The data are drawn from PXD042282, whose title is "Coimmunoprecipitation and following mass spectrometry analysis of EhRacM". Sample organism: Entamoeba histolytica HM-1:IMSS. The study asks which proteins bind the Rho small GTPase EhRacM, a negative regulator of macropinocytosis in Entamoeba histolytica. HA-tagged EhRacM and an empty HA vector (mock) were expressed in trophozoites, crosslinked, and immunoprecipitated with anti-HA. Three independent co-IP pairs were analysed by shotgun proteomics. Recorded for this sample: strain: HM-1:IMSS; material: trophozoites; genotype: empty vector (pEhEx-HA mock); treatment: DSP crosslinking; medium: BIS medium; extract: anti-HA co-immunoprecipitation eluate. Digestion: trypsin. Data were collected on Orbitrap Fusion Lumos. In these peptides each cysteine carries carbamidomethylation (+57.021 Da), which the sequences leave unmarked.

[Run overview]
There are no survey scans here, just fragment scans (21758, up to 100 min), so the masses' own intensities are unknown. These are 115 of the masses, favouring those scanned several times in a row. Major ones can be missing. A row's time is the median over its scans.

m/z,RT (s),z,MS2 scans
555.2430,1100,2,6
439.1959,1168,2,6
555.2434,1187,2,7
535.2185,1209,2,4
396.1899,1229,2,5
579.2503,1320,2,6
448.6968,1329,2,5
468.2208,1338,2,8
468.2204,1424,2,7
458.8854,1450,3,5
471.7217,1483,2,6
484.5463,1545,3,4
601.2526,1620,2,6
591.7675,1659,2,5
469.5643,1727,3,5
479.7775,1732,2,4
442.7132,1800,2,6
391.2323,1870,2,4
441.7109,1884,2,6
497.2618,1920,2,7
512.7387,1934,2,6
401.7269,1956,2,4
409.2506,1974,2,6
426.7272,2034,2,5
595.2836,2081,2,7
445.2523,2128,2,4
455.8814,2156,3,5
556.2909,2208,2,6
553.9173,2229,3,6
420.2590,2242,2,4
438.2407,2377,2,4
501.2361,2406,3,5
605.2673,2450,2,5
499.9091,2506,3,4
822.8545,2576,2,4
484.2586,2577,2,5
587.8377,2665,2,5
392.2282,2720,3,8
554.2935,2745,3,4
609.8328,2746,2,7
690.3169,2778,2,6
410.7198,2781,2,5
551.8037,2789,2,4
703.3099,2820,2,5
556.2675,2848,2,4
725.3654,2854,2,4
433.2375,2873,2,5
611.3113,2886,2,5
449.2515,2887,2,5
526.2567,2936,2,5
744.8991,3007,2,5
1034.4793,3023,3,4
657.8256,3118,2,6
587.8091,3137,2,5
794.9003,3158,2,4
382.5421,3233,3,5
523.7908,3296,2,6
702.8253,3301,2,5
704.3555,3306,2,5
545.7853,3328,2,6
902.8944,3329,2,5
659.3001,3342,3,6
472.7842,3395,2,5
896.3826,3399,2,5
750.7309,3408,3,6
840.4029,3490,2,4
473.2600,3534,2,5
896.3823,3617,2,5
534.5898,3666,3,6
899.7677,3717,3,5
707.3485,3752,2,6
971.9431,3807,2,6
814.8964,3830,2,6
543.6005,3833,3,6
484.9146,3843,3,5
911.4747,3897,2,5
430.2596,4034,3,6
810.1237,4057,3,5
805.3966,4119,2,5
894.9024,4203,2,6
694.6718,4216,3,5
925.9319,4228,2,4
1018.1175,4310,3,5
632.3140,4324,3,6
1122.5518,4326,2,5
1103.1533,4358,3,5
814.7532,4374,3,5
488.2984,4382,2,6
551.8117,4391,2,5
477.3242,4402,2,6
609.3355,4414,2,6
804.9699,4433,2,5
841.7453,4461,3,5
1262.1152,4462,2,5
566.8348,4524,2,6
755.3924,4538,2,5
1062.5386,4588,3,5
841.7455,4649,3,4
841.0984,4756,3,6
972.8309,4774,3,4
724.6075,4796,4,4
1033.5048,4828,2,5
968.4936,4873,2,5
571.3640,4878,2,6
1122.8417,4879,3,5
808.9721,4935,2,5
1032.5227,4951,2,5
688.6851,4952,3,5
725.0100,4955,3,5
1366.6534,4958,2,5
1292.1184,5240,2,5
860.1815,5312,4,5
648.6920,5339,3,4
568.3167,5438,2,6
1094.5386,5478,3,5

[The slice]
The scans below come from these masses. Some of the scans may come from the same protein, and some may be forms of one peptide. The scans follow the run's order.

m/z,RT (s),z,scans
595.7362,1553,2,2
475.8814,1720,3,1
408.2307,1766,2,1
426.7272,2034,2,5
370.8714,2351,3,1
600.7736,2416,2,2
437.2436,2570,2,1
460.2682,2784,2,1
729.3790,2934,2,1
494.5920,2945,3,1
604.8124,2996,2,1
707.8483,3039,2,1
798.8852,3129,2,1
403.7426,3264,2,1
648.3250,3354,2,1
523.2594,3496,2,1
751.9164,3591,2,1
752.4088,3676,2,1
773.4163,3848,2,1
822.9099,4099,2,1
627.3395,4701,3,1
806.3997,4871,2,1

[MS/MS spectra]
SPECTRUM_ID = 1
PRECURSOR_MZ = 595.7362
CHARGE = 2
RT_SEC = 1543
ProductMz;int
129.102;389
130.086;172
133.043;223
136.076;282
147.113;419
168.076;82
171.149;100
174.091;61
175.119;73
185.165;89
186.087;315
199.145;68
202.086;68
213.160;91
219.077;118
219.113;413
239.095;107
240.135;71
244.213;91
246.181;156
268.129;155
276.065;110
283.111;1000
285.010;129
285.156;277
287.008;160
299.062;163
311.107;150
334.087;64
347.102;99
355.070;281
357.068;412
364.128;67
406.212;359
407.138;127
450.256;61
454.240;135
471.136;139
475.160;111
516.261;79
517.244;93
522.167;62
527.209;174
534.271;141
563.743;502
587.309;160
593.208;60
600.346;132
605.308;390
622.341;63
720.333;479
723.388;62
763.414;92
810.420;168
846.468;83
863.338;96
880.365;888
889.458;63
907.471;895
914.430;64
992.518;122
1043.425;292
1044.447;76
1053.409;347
Assignments:
- y1, 147.11
- y2, 246.18
- y3, 406.21
- y4, 534.27
- y5, 605.31
- y6, 720.33
- y7, 880.37
- y8, 1043.43
- b2, 311.11
- b3, 471.14
- y1-H2O, 129.10
- y1-NH3, 130.09
- y4-H2O, 516.26
- y4-NH3, 517.24
- y7-NH3, 863.34
- b3-CH4SO, 407.14
- b4-CH4SO, 522.17
- a2, 283.11
- internal CDA, 347.10
- internal CDAQ, 475.16
- imm(C(cam)), 133.04
- imm(Y), 136.08
Best candidate: M[Oxidation]YCDAQCVK
Confidence: 0.99
Other candidates: none close
Apparently also in the isolation window: QGVPSTTATTTK [z=2] - b2 186.09, b3 285.16, y4 450.26, y6 622.34, y7 723.39, y8 810.42, y9 907.47

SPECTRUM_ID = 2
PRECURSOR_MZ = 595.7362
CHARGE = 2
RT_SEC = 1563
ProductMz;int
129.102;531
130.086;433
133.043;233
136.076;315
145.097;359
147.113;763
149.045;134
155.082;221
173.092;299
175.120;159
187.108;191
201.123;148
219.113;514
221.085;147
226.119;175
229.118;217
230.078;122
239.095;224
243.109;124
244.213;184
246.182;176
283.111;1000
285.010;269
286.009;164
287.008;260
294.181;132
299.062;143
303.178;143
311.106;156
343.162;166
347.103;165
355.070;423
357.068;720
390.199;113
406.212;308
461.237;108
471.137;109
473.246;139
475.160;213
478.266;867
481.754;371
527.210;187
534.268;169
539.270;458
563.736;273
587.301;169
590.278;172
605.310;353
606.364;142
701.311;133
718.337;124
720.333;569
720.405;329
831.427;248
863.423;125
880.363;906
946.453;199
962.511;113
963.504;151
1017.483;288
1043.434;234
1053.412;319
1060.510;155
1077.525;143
The same precursor as scan 1 and at about the same time. The peaks in common include scan 1's y1, y2, y3, y4, y5, y6, y7 and y8.
Assignments:
- y1, 147.11
- y2, 246.18
- y3, 406.21
- y4, 534.27
- y5, 605.31
- y6, 720.33
- y7, 880.36
- y8, 1043.43
- b2, 311.11
- b3, 471.14
- y1-H2O, 129.10
- y1-NH3, 130.09
- a2, 283.11
- precursor-CH4SO^2, 563.74
- internal CDA, 347.10
- internal CDAQ, 475.16
- imm(C(cam)), 133.04
- imm(Y), 136.08
Best candidate: M[Oxidation]YCDAQCVK
Confidence: 0.99
Other candidates: none close
Apparently also in the isolation window: ATADLQEANEK [z=2] - b2 173.09, y3 390.20, y4 461.24, y5 590.28, y6 718.34, y8 946.45, y9 1017.48

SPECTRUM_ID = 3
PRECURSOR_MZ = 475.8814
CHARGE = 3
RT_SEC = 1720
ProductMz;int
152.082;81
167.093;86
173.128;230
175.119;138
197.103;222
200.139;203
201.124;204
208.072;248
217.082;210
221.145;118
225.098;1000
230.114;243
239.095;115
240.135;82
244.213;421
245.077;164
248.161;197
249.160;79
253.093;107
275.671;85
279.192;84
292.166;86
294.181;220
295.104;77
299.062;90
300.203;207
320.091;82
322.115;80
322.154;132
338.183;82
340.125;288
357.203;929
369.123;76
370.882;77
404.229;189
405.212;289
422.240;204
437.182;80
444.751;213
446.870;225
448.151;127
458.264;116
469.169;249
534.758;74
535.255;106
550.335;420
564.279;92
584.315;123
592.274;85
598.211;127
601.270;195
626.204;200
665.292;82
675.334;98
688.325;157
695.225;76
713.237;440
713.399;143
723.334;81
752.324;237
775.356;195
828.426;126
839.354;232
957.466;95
Assignments:
- y2, 294.18
- y3, 422.24
- y4, 550.34
- y4^2, 275.67
- y5, 713.40
- y5^2, 357.20
- y6, 828.43
- y7, 957.47
- y9^2, 601.27
- y10^3, 446.87
- b2, 225.10
- b3, 340.13
- b4, 469.17
- b5, 598.21
- b6, 713.24
- y3-H2O, 404.23
- y3-NH3, 405.21
- y8-H2O^2, 534.76
- b3-H2O, 322.12
- b6-H2O, 695.23
- a2, 197.10
- internal DE-CO, 217.08
- internal DE, 245.08
- internal HD, 253.09
- internal YK, 292.17
Best candidate: SHDEEDYKQFK
Confidence: 0.99
Other candidates: none close

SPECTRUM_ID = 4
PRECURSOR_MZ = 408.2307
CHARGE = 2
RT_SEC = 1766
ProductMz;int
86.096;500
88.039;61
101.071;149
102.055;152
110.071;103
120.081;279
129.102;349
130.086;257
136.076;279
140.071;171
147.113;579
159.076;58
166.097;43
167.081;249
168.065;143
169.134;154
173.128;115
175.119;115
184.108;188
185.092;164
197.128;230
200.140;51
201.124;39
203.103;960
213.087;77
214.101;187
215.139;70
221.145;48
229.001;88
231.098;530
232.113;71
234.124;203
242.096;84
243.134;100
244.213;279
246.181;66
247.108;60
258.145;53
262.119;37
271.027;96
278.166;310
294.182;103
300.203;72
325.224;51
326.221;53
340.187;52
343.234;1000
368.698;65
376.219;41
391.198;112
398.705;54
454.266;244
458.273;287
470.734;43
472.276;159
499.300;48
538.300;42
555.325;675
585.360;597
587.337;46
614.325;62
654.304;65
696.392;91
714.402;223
Assignments:
- y1, 147.11
- y2, 246.18
- y3, 343.23
- y4, 472.28
- y5, 585.36
- y6, 714.40
- b2, 231.10
- y1-H2O, 129.10
- y1-NH3, 130.09
- y3-H2O, 325.22
- y4-H2O, 454.27
- y6-H2O, 696.39
- b2-H2O, 213.09
- a2, 203.10
- internal PV-CO, 169.13
- internal PV, 197.13
- internal EI-CO, 215.14
- internal EI, 243.13
- internal IEP, 340.19
- imm(L/I), 86.10
- imm(E), 102.06
Best candidate: TEIEPVK
Confidence: 0.99
Other candidates: none close

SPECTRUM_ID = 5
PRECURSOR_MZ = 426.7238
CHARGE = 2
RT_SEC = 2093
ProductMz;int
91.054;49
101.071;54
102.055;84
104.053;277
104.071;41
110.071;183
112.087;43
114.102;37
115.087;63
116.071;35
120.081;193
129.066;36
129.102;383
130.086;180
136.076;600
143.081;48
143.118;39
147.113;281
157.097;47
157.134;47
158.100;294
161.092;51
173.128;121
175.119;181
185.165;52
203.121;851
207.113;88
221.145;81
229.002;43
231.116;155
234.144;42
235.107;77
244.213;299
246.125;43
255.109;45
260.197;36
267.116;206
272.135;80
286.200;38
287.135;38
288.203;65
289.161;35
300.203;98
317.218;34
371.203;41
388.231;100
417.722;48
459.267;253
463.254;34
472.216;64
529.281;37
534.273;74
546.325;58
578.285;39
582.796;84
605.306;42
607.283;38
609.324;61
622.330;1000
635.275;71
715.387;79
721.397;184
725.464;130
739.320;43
Assignments:
- y1, 175.12
- y2, 289.16
- y3, 388.23
- y4, 459.27
- y5, 622.33
- y6, 721.40
- b2, 231.12
- y2-NH3, 272.14
- y3-NH3, 371.20
- y5-NH3, 605.31
- a2, 203.12
- precursor-H2O^2, 417.72
- internal YA-CO, 207.11
- internal YA, 235.11
- imm(M), 104.05
- imm(R-NH3), 112.09
- imm(Y), 136.08
Best candidate: MVYAVNR
Confidence: 0.99
Other candidates: none close

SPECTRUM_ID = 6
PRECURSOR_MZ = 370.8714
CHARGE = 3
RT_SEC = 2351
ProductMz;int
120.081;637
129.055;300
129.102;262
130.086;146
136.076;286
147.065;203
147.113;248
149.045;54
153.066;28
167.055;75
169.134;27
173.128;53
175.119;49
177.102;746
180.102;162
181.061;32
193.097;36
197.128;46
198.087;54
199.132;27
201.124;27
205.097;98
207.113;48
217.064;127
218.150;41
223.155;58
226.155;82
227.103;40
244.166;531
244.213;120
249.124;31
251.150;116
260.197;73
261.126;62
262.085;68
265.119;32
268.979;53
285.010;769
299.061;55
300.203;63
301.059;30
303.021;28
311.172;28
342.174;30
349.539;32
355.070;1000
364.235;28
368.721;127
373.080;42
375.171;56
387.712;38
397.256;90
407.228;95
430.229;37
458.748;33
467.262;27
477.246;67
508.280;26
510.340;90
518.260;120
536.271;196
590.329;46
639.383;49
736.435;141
Assignments:
- y1, 147.11
- y2, 260.20
- y3, 397.26
- y3^2, 199.13
- y4, 510.34
- y5, 639.38
- y6, 736.44
- y6^2, 368.72
- b2, 261.13
- b3, 375.17
- y1-H2O, 129.10
- y1-NH3, 130.09
- b2-CH4SO, 197.13
- b3-CH4SO, 311.17
- precursor-CH4SO^3, 349.54
Best candidate: IM[Oxidation]NPEIHIK
Confidence: 0.90
Other candidates: none close

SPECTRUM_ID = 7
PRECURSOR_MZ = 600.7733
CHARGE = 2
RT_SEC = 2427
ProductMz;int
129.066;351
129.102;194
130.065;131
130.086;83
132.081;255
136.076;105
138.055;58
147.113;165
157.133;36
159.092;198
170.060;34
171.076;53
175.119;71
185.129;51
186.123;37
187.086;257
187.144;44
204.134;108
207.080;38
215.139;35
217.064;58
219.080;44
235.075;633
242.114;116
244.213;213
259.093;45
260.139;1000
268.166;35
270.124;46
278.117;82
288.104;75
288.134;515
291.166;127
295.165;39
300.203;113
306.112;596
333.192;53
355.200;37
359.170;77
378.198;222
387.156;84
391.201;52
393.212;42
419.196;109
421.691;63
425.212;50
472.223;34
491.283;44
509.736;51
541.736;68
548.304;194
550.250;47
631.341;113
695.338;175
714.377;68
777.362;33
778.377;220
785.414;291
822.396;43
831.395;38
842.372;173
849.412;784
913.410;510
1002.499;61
Assignments:
- y1, 147.11
- y2, 204.13
- y3, 291.17
- y4, 378.20
- y5, 491.28
- y6, 548.30
- y7, 695.34
- y8, 842.37
- y8^2, 421.69
- y9, 913.41
- y10^2, 550.25
- b2, 288.13
- b3, 359.17
- y1-H2O, 129.10
- y1-NH3, 130.09
- y2-H2O, 186.12
- y7-CH4SO, 631.34
- y8-CH4SO, 778.38
- y9-CH4SO, 849.41
- y10-NH3^2, 541.74
- b2-H2O, 270.12
- a2, 260.14
- imm(W), 159.09
Best candidate: TWAM[Oxidation]M[Oxidation]GLSSGK
Confidence: 0.99
Other candidates: none close

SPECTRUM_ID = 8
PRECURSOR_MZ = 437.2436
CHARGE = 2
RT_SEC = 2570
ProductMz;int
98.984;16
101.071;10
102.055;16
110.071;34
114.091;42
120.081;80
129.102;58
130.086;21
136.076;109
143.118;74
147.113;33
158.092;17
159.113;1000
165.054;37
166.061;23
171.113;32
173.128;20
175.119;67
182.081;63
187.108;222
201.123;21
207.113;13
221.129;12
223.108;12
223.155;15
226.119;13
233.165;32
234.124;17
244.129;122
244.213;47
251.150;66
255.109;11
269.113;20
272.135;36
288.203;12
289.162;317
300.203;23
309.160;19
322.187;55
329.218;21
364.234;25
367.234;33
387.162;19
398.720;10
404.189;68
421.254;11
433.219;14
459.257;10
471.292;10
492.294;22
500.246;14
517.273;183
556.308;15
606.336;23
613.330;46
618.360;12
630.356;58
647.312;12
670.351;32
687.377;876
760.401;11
Assignments:
- y1, 175.12
- y2, 289.16
- y3, 404.19
- y4, 517.27
- y5, 630.36
- y6, 687.38
- b2, 187.11
- b3, 244.13
- y1-NH3, 158.09
- y2-NH3, 272.14
- y3-NH3, 387.16
- y4-NH3, 500.25
- y5-NH3, 613.33
- y6-NH3, 670.35
- b3-H2O, 226.12
- a2, 159.11
- internal GL-CO, 143.12
- internal GL, 171.11
Best candidate: SVGLLDNR
Confidence: 0.99
Other candidates: none close

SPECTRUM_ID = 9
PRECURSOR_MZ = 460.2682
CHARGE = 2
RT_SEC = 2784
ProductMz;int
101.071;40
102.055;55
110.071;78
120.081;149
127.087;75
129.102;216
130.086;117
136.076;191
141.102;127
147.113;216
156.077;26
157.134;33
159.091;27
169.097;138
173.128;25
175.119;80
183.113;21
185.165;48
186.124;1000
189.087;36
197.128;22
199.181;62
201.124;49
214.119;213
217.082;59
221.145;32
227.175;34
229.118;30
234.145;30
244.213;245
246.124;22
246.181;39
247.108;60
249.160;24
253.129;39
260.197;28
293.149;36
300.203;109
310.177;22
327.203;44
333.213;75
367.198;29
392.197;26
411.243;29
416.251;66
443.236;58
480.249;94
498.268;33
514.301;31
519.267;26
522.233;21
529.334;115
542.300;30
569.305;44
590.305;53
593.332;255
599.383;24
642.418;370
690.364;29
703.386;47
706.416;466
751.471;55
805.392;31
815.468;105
Assignments:
- y1, 147.11
- y2, 246.18
- y3, 333.21
- y4, 480.25
- y5, 593.33
- y6, 706.42
- b2, 214.12
- b3, 327.20
- y1-H2O, 129.10
- y1-NH3, 130.09
- y4-CH4SO, 416.25
- y5-CH4SO, 529.33
- y6-CH4SO, 642.42
- b3-NH3, 310.18
- a2, 186.12
- internal LL-CO, 199.18
- internal LL, 227.18
Best candidate: NVLLM[Oxidation]SVK
Confidence: 0.99
Other candidates: none close

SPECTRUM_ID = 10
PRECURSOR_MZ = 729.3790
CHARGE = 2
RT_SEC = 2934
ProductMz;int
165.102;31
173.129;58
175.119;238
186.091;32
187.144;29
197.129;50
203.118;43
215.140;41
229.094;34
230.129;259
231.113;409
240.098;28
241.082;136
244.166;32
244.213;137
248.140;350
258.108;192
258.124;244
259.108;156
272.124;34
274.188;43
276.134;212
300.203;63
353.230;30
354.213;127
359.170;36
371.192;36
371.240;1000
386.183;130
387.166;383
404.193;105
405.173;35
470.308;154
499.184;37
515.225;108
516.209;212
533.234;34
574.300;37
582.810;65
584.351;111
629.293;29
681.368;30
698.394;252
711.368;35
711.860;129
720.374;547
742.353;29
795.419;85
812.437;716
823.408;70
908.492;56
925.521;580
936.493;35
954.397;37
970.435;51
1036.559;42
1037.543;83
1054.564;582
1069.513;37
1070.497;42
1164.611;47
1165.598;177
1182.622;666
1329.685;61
Assignments:
- y1, 175.12
- y2, 274.19
- y3, 371.24
- y4, 470.31
- y5, 584.35
- y6, 698.39
- y7, 812.44
- y8, 925.52
- y9, 1054.56
- y10, 1182.62
- y11, 1329.69
- b2, 276.13
- b3, 404.19
- b4, 533.23
- y3-H2O, 353.23
- y3-NH3, 354.21
- y6-NH3, 681.37
- y8-NH3, 908.49
- y9-H2O, 1036.56
- y9-NH3, 1037.54
- y10-H2O, 1164.61
- y10-NH3, 1165.60
- y10-H2O^2, 582.81
- b2-H2O, 258.12
- b2-NH3, 259.11
- b3-H2O, 386.18
- b3-NH3, 387.17
- b4-H2O, 515.23
- b4-NH3, 516.21
- b5-NH3, 629.29
- b6-H2O, 742.35
- b8-H2O, 970.44
- b9-H2O, 1069.51
- b9-NH3, 1070.50
- a2, 248.14
- precursor-H2O^2, 720.37
- internal VP, 197.13
- internal NN, 229.09
- internal QE-H2O, 240.10
- internal QE, 258.11
- internal QEL, 371.19
- internal FQE, 405.17
Best candidate: QFQELNNNVPVR
Confidence: 0.99
Other candidates: none close

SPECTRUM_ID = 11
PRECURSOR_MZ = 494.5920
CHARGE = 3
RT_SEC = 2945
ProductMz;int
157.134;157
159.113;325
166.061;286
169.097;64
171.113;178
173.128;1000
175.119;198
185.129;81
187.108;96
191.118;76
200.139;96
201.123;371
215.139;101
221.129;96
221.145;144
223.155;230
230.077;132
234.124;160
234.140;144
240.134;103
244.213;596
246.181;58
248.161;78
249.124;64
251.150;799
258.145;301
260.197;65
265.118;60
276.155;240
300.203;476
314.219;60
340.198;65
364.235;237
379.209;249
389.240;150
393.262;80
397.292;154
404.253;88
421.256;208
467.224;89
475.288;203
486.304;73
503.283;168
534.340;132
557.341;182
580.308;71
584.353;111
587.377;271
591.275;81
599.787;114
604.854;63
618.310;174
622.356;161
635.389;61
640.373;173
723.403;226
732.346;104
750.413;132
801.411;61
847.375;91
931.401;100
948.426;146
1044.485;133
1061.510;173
Assignments:
- y2, 276.16
- y3, 389.24
- y4, 503.28
- y5, 618.31
- y6, 732.35
- y7, 847.38
- y8, 948.43
- y9, 1061.51
- y10^2, 599.79
- b2, 171.11
- b4, 421.26
- b5, 534.34
- b6, 635.39
- b7, 750.41
- y2-H2O, 258.15
- y8-NH3, 931.40
- y9-NH3, 1044.49
- y10-NH3^2, 591.28
- a4, 393.26
- internal LIH, 364.24
- internal HITD, 467.22
Best candidate: GLIHITDNDNIEK
Confidence: 0.99
Other candidates: none close

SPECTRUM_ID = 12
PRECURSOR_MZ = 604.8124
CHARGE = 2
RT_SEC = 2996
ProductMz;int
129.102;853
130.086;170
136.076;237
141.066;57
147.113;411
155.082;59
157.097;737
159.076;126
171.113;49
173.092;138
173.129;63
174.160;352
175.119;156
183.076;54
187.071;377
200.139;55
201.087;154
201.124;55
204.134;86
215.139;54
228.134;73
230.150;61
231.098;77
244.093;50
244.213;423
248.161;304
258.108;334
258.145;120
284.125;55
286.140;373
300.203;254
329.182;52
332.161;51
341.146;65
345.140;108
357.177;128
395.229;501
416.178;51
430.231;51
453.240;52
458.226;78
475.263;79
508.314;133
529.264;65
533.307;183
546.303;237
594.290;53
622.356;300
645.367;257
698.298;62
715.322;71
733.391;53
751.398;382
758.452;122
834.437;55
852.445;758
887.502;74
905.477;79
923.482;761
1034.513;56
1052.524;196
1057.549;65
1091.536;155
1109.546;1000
Assignments:
- y1, 147.11
- y2, 248.16
- y3, 395.23
- y4, 508.31
- y5, 622.36
- y6, 751.40
- y7, 852.45
- y8, 923.48
- y9, 1052.52
- y10, 1109.55
- b2, 157.10
- b3, 286.14
- b4, 357.18
- b5, 458.23
- y1-NH3, 130.09
- y2-H2O, 230.15
- y6-H2O, 733.39
- y7-H2O, 834.44
- y8-H2O, 905.48
- y8-H2O^2, 453.24
- y9-H2O, 1034.51
- y10-H2O, 1091.54
- a2, 129.10
- a3, 258.15
- a4, 329.18
- a5, 430.23
- internal AT-H2O, 155.08
- internal GE-CO, 159.08
- internal AT, 173.09
- internal EA-H2O, 183.08
- internal GE, 187.07
- internal NI-CO, 200.14
- internal EA, 201.09
- internal NI, 228.13
- internal TE, 231.10
- internal EN, 244.09
- internal GEA, 258.11
- internal TEN, 345.14
- internal ATEN, 416.18
Best candidate: VGEATENIFTK
Confidence: 0.99
Other candidates: none close

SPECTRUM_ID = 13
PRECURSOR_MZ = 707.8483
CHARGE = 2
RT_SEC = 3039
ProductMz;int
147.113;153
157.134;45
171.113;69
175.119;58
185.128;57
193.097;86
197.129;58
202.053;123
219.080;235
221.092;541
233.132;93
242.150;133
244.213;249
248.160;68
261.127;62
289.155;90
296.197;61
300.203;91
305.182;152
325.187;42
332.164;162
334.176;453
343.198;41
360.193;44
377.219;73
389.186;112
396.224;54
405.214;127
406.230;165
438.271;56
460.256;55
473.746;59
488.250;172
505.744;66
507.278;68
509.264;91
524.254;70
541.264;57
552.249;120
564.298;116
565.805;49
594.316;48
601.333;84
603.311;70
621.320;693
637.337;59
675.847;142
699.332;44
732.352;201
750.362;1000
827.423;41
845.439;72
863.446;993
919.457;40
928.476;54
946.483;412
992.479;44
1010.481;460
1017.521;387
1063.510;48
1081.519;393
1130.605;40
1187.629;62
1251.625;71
Assignments:
- y1, 147.11
- y2, 248.16
- y3, 305.18
- y4, 406.23
- y5, 507.28
- y6, 564.30
- y7, 621.32
- y8, 750.36
- y9, 863.45
- y10, 1010.48
- y10^2, 505.74
- y11, 1081.52
- y11^2, 541.26
- y13, 1251.63
- b2, 221.09
- b3, 334.18
- b4, 405.21
- b5, 552.25
- y7-H2O, 603.31
- y8-H2O, 732.35
- y9-H2O, 845.44
- y10-CH4SO, 946.48
- y10-H2O, 992.48
- y10-CH4SO^2, 473.75
- y11-CH4SO, 1017.52
- y11-H2O, 1063.51
- y11-CH4SO^2, 509.26
- y12-CH4SO, 1130.61
- y13-CH4SO, 1187.63
- b5-CH4SO, 488.25
- b6-CH4SO, 601.33
- a2, 193.10
- a4, 377.22
- a5, 524.25
- precursor-CH4SO^2, 675.85
- precursor-NH3^2, 699.33
- internal LA-CO, 157.13
- internal GL, 171.11
- internal LA, 185.13
- internal AM[Oxidation], 219.08
- internal M[Oxidation]I-CO, 233.13
- internal GLA, 242.15
- internal M[Oxidation]I, 261.13
- internal LAM[Oxidation], 332.16
- internal GLAM[Oxidation], 389.19
Best candidate: YGLAM[Oxidation]IEGGTTGTK
Confidence: 0.99
Other candidates: none close

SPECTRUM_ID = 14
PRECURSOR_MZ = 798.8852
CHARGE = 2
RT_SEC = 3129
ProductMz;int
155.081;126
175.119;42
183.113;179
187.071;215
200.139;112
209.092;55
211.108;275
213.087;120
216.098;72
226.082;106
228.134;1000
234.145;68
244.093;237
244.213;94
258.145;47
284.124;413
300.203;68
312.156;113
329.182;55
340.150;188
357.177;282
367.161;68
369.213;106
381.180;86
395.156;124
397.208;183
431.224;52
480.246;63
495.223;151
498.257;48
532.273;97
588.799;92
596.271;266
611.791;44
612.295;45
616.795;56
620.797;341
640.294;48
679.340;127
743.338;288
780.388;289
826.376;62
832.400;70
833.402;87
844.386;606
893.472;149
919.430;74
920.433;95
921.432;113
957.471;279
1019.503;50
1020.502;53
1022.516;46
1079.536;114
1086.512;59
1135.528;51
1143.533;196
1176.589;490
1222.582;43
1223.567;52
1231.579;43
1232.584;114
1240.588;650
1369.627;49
Assignments:
- y2, 234.15
- y3, 381.18
- y4, 495.22
- y5, 596.27
- y6, 743.34
- y7, 844.39
- y8, 957.47
- y9, 1086.51
- y10, 1143.53
- y11, 1240.59
- y11^2, 620.80
- y12, 1369.63
- b2, 228.13
- b3, 357.18
- b6, 640.29
- y4-CH4SO, 431.22
- y5-CH4SO, 532.27
- y6-CH4SO, 679.34
- y7-CH4SO, 780.39
- y7-H2O, 826.38
- y8-CH4SO, 893.47
- y9-CH4SO, 1022.52
- y10-CH4SO, 1079.54
- y11-CH4SO, 1176.59
- y11-H2O, 1222.58
- y11-NH3, 1223.57
- y11-CH4SO^2, 588.80
- y11-H2O^2, 611.79
- b2-NH3, 211.11
- b3-NH3, 340.15
- a2, 200.14
- a3, 329.18
- a6, 612.30
- internal PG, 155.08
- internal GE, 187.07
- internal TN, 216.10
- internal NE-H2O, 226.08
- internal NE, 244.09
- internal EPG, 284.12
- internal PGEI, 397.21
- internal PGEIT, 498.26
Best candidate: LNEPGEITFTNM[Oxidation]SK
Confidence: 0.99
Other candidates: none close

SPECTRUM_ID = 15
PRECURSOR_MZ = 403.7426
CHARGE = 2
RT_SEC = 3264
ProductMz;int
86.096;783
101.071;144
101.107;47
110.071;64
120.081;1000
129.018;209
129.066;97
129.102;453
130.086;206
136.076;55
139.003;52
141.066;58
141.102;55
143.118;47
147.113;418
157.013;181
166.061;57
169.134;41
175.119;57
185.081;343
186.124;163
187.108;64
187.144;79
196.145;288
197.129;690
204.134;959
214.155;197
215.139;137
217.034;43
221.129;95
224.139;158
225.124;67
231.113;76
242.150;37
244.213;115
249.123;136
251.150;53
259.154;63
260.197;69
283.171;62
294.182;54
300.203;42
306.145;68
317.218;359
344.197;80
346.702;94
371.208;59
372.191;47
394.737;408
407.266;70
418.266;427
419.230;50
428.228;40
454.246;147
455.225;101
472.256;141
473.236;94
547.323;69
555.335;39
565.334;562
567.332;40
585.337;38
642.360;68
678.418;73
Assignments:
- y1, 147.11
- y2, 204.13
- y3, 317.22
- y4, 418.27
- y5, 565.33
- y5^2, 283.17
- y6, 678.42
- b2, 242.15
- y1-H2O, 129.10
- y1-NH3, 130.09
- y2-H2O, 186.12
- y2-NH3, 187.11
- y5-H2O, 547.32
- b2-H2O, 224.14
- b2-NH3, 225.12
- b3-H2O, 371.21
- b3-NH3, 372.19
- b4-H2O, 472.26
- b4-NH3, 473.24
- b5-H2O, 585.34
- b6-H2O, 642.36
- a1, 101.07
- a2, 214.16
- precursor-H2O^2, 394.74
- internal TI-CO, 187.14
- internal TI-H2O, 197.13
- internal TI, 215.14
- internal FT-CO, 221.13
- internal FT-H2O, 231.11
- internal FT, 249.12
- internal FTIG, 419.23
- imm(L/I), 86.10
- imm(K), 101.11
- imm(F), 120.08
Best candidate: QLFTIGK
Confidence: 0.99
Other candidates: none close

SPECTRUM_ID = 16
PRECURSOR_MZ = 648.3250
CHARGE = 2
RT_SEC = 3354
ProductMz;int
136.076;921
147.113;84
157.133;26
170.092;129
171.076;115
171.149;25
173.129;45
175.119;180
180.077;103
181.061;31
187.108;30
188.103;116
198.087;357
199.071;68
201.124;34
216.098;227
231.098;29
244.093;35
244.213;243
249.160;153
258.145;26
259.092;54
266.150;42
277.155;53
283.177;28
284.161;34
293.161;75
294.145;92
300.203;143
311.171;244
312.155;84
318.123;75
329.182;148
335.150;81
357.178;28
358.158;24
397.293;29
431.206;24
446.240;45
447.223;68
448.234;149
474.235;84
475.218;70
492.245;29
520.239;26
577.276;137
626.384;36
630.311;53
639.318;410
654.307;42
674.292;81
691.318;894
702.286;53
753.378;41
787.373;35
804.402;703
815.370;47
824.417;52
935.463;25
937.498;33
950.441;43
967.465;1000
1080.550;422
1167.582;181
Assignments:
- y1, 175.12
- y2, 335.15
- y3, 448.23
- y4, 577.28
- y5, 691.32
- y6, 804.40
- y7, 967.47
- y8, 1080.55
- y9, 1167.58
- b2, 216.10
- b3, 329.18
- b4, 492.25
- y2-NH3, 318.12
- y3-NH3, 431.21
- y5-NH3, 674.29
- y6-NH3, 787.37
- y7-NH3, 950.44
- b2-H2O, 198.09
- b2-NH3, 199.07
- b3-H2O, 311.17
- b3-NH3, 312.16
- b4-H2O, 474.24
- b4-NH3, 475.22
- a2, 188.10
- precursor-H2O^2, 639.32
- internal SI-CO, 173.13
- internal SI, 201.12
- internal NE, 244.09
- internal IY-CO, 249.16
- internal IY, 277.16
- internal INE, 357.18
- internal YINE, 520.24
- imm(Y), 136.08
Best candidate: QSIYINELCR
Confidence: 0.99
Other candidates: none close

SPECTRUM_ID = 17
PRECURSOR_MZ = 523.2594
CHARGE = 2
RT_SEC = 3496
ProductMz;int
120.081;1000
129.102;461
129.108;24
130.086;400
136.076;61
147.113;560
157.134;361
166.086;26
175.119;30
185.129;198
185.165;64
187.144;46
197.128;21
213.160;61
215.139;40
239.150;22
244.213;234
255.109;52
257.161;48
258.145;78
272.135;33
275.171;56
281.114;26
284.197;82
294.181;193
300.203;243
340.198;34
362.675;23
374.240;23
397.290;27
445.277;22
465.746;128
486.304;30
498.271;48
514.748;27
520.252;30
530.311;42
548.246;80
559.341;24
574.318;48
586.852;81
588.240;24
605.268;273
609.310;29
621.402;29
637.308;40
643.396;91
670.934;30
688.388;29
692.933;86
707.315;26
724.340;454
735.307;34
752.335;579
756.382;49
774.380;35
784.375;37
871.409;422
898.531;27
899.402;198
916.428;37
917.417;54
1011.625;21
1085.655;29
Assignments:
- y1, 147.11
- y2, 294.18
- y4, 498.27
- y6, 774.38
- y7^2, 465.75
- b2, 272.14
- b4, 548.25
- b5, 605.27
- b6, 752.34
- b7, 899.40
- y1-H2O, 129.10
- y1-NH3, 130.09
- b2-NH3, 255.11
- b5-NH3, 588.24
- b6-NH3, 735.31
- a4, 520.25
- a6, 724.34
- a7, 871.41
- precursor-NH3^2, 514.75
- imm(F), 120.08
Best candidate: DRFEGFFK
Confidence: 0.99
Other candidates: none close

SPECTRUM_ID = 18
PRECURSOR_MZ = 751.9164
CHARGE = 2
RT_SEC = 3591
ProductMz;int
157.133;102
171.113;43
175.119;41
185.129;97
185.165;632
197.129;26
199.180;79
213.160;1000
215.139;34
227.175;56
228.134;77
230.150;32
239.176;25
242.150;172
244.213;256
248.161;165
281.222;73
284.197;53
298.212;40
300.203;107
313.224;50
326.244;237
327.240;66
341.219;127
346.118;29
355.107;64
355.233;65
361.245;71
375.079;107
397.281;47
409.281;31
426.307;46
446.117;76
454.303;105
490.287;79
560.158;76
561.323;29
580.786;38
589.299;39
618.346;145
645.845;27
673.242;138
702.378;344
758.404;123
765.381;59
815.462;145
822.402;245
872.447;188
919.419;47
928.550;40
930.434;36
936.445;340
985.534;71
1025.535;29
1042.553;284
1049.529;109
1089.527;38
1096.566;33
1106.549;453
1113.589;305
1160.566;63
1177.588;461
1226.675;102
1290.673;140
Assignments:
- y2, 248.16
- y3, 361.25
- y4, 490.29
- y5, 561.32
- y6, 618.35
- y7, 765.38
- y8, 822.40
- y9, 936.45
- y10, 1049.53
- y11, 1106.55
- y12, 1177.59
- y12^2, 589.30
- y13, 1290.67
- y13^2, 645.85
- y14^2, 702.38
- b2, 213.16
- b3, 326.24
- b4, 397.28
- b5, 454.30
- y2-H2O, 230.15
- y8-CH4SO, 758.40
- y9-CH4SO, 872.45
- y9-NH3, 919.42
- y10-CH4SO, 985.53
- y11-CH4SO, 1042.55
- y11-NH3, 1089.53
- y12-CH4SO, 1113.59
- y12-NH3, 1160.57
- y12-NH3^2, 580.79
- y13-CH4SO, 1226.68
- a2, 185.17
- a5, 426.31
- internal IA-CO, 157.13
- internal GL, 171.11
- internal IA, 185.13
- internal IT-H2O, 197.13
- internal LI-CO, 199.18
- internal IT, 215.14
- internal LI, 227.18
- internal LN, 228.13
- internal IAG, 242.15
- internal LIA, 298.21
- internal LIAG, 355.23
Best candidate: VLIAGLNGM[Oxidation]GAEITK
Confidence: 0.99
Other candidates: none close

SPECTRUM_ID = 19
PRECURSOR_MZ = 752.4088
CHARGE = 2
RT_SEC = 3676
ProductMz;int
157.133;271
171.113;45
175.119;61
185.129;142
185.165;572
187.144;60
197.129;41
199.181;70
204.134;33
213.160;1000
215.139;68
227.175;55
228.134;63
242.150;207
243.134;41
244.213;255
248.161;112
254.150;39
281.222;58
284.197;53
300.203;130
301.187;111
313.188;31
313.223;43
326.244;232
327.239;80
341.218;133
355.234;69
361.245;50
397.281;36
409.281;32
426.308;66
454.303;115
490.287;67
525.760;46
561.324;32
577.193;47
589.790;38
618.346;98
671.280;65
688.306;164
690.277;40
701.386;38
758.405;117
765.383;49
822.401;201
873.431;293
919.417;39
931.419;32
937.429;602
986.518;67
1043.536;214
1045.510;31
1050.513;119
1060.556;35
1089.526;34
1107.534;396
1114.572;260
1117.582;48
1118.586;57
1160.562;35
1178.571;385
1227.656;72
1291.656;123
Relative to scan 18, this peptide measures about 0.98 Da heavier. Shared peaks include that scan's b5, y2, y3, y4, y5, y6, y7 and y8. Moved by the same mass, divided by the ion's charge: that scan's y9 to 937.43, y10 to 1050.51, y11 to 1107.53, y12 to 1178.57, y12^2 to 589.79.
Assignments:
- y2, 248.16
- y3, 361.25
- y4, 490.29
- y5, 561.32
- y6, 618.35
- y7, 765.38
- y8, 822.40
- y9, 937.43
- y10, 1050.51
- y10^2, 525.76
- y11, 1107.53
- y12, 1178.57
- y12^2, 589.79
- y13, 1291.66
- b2, 213.16
- b3, 326.24
- b4, 397.28
- b5, 454.30
- y7-CH4SO, 701.39
- y8-CH4SO, 758.41
- y9-CH4SO, 873.43
- y9-H2O, 919.42
- y10-CH4SO, 986.52
- y11-CH4SO, 1043.54
- y11-H2O, 1089.53
- y12-CH4SO, 1114.57
- y12-H2O, 1160.56
- y13-CH4SO, 1227.66
- a2, 185.17
- a5, 426.31
- internal IA-CO, 157.13
- internal GL, 171.11
- internal IA, 185.13
- internal IT-CO, 187.14
- internal IT-H2O, 197.13
- internal LI-CO, 199.18
- internal IT, 215.14
- internal LI, 227.18
- internal IAG, 242.15
- internal EI, 243.13
- internal LIAG, 355.23
Best candidate: VLIAGLN[Deamidated]GM[Oxidation]GAEITK
Confidence: 0.99
Other candidates: none close

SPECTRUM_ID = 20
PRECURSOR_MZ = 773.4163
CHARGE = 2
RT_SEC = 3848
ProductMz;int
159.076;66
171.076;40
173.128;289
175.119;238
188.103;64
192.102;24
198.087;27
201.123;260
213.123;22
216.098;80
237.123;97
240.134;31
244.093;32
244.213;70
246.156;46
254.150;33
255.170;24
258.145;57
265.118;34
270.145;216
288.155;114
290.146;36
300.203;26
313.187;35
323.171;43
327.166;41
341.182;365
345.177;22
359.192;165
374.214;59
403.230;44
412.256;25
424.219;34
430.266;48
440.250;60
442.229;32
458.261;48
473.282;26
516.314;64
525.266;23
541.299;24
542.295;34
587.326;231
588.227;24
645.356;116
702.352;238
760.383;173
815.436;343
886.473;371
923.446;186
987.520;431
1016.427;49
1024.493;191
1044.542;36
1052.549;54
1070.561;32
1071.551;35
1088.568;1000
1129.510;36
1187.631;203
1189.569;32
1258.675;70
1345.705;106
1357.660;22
Assignments:
- y1, 175.12
- y2, 246.16
- y3, 374.21
- y4, 473.28
- y5, 587.33
- y6, 702.35
- y7, 815.44
- y8, 886.47
- y9, 987.52
- y10, 1088.57
- y11, 1187.63
- y12, 1258.68
- y13, 1345.71
- b2, 201.12
- b3, 288.16
- b4, 359.19
- b5, 458.26
- y10-H2O, 1070.56
- y10-NH3, 1071.55
- b3-H2O, 270.15
- b4-H2O, 341.18
- b5-H2O, 440.25
- b6-H2O, 541.30
- a2, 173.13
- a5, 430.27
- internal SA, 159.08
- internal SAV-H2O, 240.13
- internal SAV, 258.15
- internal LDNV, 442.23
Best candidate: SLSAVTTALDNVQAR
Confidence: 0.99
Other candidates: none close
Apparently also in the isolation window: NTENEKNEGLYTYDELLDR [z=3] - b2 216.10, y2 290.15, y3 403.23, y4 516.31, b5 588.23, y5 645.36, y6 760.38, y7 923.45, b9 1016.43, y8 1024.49, b10 1129.51, y11 1357.66

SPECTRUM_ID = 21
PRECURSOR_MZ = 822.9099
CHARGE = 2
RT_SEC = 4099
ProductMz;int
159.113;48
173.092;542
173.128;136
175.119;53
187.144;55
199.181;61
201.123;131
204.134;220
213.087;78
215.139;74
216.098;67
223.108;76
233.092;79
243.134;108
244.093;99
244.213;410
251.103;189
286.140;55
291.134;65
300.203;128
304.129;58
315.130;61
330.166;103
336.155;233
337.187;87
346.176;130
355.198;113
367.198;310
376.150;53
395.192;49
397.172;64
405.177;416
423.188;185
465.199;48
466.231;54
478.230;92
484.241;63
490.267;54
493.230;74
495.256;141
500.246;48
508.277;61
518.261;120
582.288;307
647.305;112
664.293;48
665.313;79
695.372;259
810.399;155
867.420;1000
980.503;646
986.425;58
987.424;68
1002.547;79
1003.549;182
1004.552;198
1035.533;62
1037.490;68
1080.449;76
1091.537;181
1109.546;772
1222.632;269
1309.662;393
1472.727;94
Assignments:
- y2, 204.13
- y3, 367.20
- y4, 495.26
- y5, 582.29
- y6, 695.37
- y7, 810.40
- y8, 867.42
- y9, 980.50
- y10, 1109.55
- y11, 1222.63
- y12, 1309.66
- y13, 1472.73
- b2, 173.09
- b3, 336.16
- b4, 423.19
- b6, 665.31
- y4-NH3, 478.23
- y10-H2O, 1091.54
- b4-H2O, 405.18
- b5-H2O, 518.26
- b6-H2O, 647.31
- a4, 395.19
- internal SI-CO, 173.13
- internal SI, 201.12
- internal IE-CO, 215.14
- internal SQ, 216.10
- internal YS-CO, 223.11
- internal YS-H2O, 233.09
- internal IE, 243.13
- internal YS, 251.10
- internal IGD, 286.14
- internal SIE, 330.17
- internal YSIE, 493.23
Best candidate: TAYSIEIGDLSQYGK
Confidence: 0.99
Other candidates: none close

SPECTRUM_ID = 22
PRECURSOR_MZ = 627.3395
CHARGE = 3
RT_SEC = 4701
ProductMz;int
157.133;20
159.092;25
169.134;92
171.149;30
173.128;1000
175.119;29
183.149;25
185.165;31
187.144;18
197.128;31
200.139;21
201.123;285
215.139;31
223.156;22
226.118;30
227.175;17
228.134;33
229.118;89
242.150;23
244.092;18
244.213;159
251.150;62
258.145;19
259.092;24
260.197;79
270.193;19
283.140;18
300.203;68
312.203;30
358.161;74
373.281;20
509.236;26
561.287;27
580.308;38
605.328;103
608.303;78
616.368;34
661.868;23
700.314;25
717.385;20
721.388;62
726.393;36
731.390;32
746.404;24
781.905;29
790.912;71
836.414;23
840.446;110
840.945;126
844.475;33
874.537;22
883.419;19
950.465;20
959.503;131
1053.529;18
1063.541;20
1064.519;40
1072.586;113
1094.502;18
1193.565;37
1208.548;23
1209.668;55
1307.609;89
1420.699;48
Assignments:
- y2, 260.20
- y3, 373.28
- y3^2, 187.14
- y5, 616.37
- y6, 731.39
- y7, 844.48
- y8, 959.50
- y9, 1072.59
- y10^2, 605.33
- y11^2, 661.87
- y12^2, 726.39
- y13^2, 790.91
- y14^2, 840.45
- b2, 201.12
- y12-H2O^2, 717.39
- y13-H2O^2, 781.91
- a2, 173.13
- internal NI-CO, 200.14
- internal LH-CO, 223.16
- internal II, 227.18
- internal NI, 228.13
- internal VE, 229.12
- internal EN, 244.09
- internal LH, 251.15
- internal EE, 259.09
- internal VEE, 358.16
- internal EELH, 509.24
- y14^2 13C, 840.95
Best candidate: SIVEELHIDLDENIIK
Confidence: 0.99
Other candidates: none close

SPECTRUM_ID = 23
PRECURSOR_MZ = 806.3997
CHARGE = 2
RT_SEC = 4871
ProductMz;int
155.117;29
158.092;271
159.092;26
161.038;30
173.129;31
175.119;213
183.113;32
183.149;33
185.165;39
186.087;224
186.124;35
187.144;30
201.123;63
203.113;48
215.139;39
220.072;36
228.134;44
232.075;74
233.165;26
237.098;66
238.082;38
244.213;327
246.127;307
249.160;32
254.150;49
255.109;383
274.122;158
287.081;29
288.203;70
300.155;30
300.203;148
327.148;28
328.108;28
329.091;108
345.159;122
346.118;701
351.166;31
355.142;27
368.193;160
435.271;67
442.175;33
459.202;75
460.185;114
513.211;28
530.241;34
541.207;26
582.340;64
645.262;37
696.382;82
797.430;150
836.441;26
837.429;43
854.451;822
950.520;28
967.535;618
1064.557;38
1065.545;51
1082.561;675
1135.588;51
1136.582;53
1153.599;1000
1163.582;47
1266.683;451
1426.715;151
Assignments:
- y1, 175.12
- y2, 288.20
- y3, 435.27
- y4, 582.34
- y5, 696.38
- y6, 797.43
- y7, 854.45
- y8, 967.54
- y9, 1082.56
- y10, 1153.60
- y11, 1266.68
- y12, 1426.72
- b2, 186.09
- b3, 346.12
- b4, 459.20
- b5, 530.24
- b6, 645.26
- y7-H2O, 836.44
- y7-NH3, 837.43
- y9-H2O, 1064.56
- y9-NH3, 1065.55
- y10-H2O, 1135.59
- y10-NH3, 1136.58
- b3-H2O, 328.11
- b3-NH3, 329.09
- b4-NH3, 442.18
- b5-NH3, 513.21
- a2, 158.09
- internal AC, 232.08
- internal CL-CO, 246.13
- internal CL, 274.12
- internal LAD, 300.16
- internal ACL, 345.16
- internal CLAD, 460.19
Best candidate: NACLADLGTNFFLR
Confidence: 0.99
Other candidates: none close

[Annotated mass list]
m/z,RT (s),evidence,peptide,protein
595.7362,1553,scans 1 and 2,M[Oxidation]YCDAQCVK,"Ubiquitin-activating enzyme, putative (C4M7T9)"
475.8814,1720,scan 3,SHDEEDYKQFK,"Ubiquitin-activating enzyme, putative (C4M7T9)"
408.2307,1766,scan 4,TEIEPVK,"Ubiquitin-activating enzyme, putative (C4M7T9)"
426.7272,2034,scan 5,MVYAVNR,"Ubiquitin-activating enzyme, putative (C4M7T9)"
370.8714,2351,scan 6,IM[Oxidation]NPEIHIK,"Ubiquitin-activating enzyme, putative (C4M7T9)"
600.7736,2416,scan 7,TWAM[Oxidation]M[Oxidation]GLSSGK,"Ubiquitin-activating enzyme, putative (C4M7T9)"
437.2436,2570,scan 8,SVGLLDNR,"Ubiquitin-activating enzyme, putative (C4M7T9)"
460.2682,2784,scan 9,NVLLM[Oxidation]SVK,"Ubiquitin-activating enzyme, putative (C4M7T9)"
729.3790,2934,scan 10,QFQELNNNVPVR,"Ubiquitin-activating enzyme, putative (C4M7T9)"
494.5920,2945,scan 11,GLIHITDNDNIEK,"Ubiquitin-activating enzyme, putative (C4M7T9)"
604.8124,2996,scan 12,VGEATENIFTK,"Ubiquitin-activating enzyme, putative (C4M7T9)"
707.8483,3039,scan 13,YGLAM[Oxidation]IEGGTTGTK,"Ubiquitin-activating enzyme, putative (C4M7T9)"
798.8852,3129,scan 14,LNEPGEITFTNM[Oxidation]SK,"Ubiquitin-activating enzyme, putative (C4M7T9)"
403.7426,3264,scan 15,QLFTIGK,"Ubiquitin-activating enzyme, putative (C4M7T9)"
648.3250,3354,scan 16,QSIYINELCR,"Ubiquitin-activating enzyme, putative (C4M7T9)"
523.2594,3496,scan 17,DRFEGFFK,"Ubiquitin-activating enzyme, putative (C4M7T9)"
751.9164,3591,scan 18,VLIAGLNGM[Oxidation]GAEITK,"Ubiquitin-activating enzyme, putative (C4M7T9)"
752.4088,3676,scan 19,VLIAGLN[Deamidated]GM[Oxidation]GAEITK,"Ubiquitin-activating enzyme, putative (C4M7T9)"
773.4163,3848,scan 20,SLSAVTTALDNVQAR,"Ubiquitin-activating enzyme, putative (C4M7T9)"
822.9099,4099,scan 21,TAYSIEIGDLSQYGK,"Ubiquitin-activating enzyme, putative (C4M7T9)"
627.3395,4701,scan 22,SIVEELHIDLDENIIK,"Ubiquitin-activating enzyme, putative (C4M7T9)"
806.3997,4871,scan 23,NACLADLGTNFFLR,"Ubiquitin-activating enzyme, putative (C4M7T9)"

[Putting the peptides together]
- Scans 1, 2, 3, 4, 5, 6, 7, 8, 9, 10, 11, 12, 13, 14, 15, 16, 17, 18, 19, 20, 21, 22 and 23: 21 peptides of Ubiquitin-activating enzyme, putative (EHI_020270, C4M7T9). These scans cover residues 13-19, 30-74, 89-100, 128-137, 143-149, 229-243, 268-281, 308-334, 435-458, 486-494, 500-510, 515-552 and 600-614 of its 984 residues.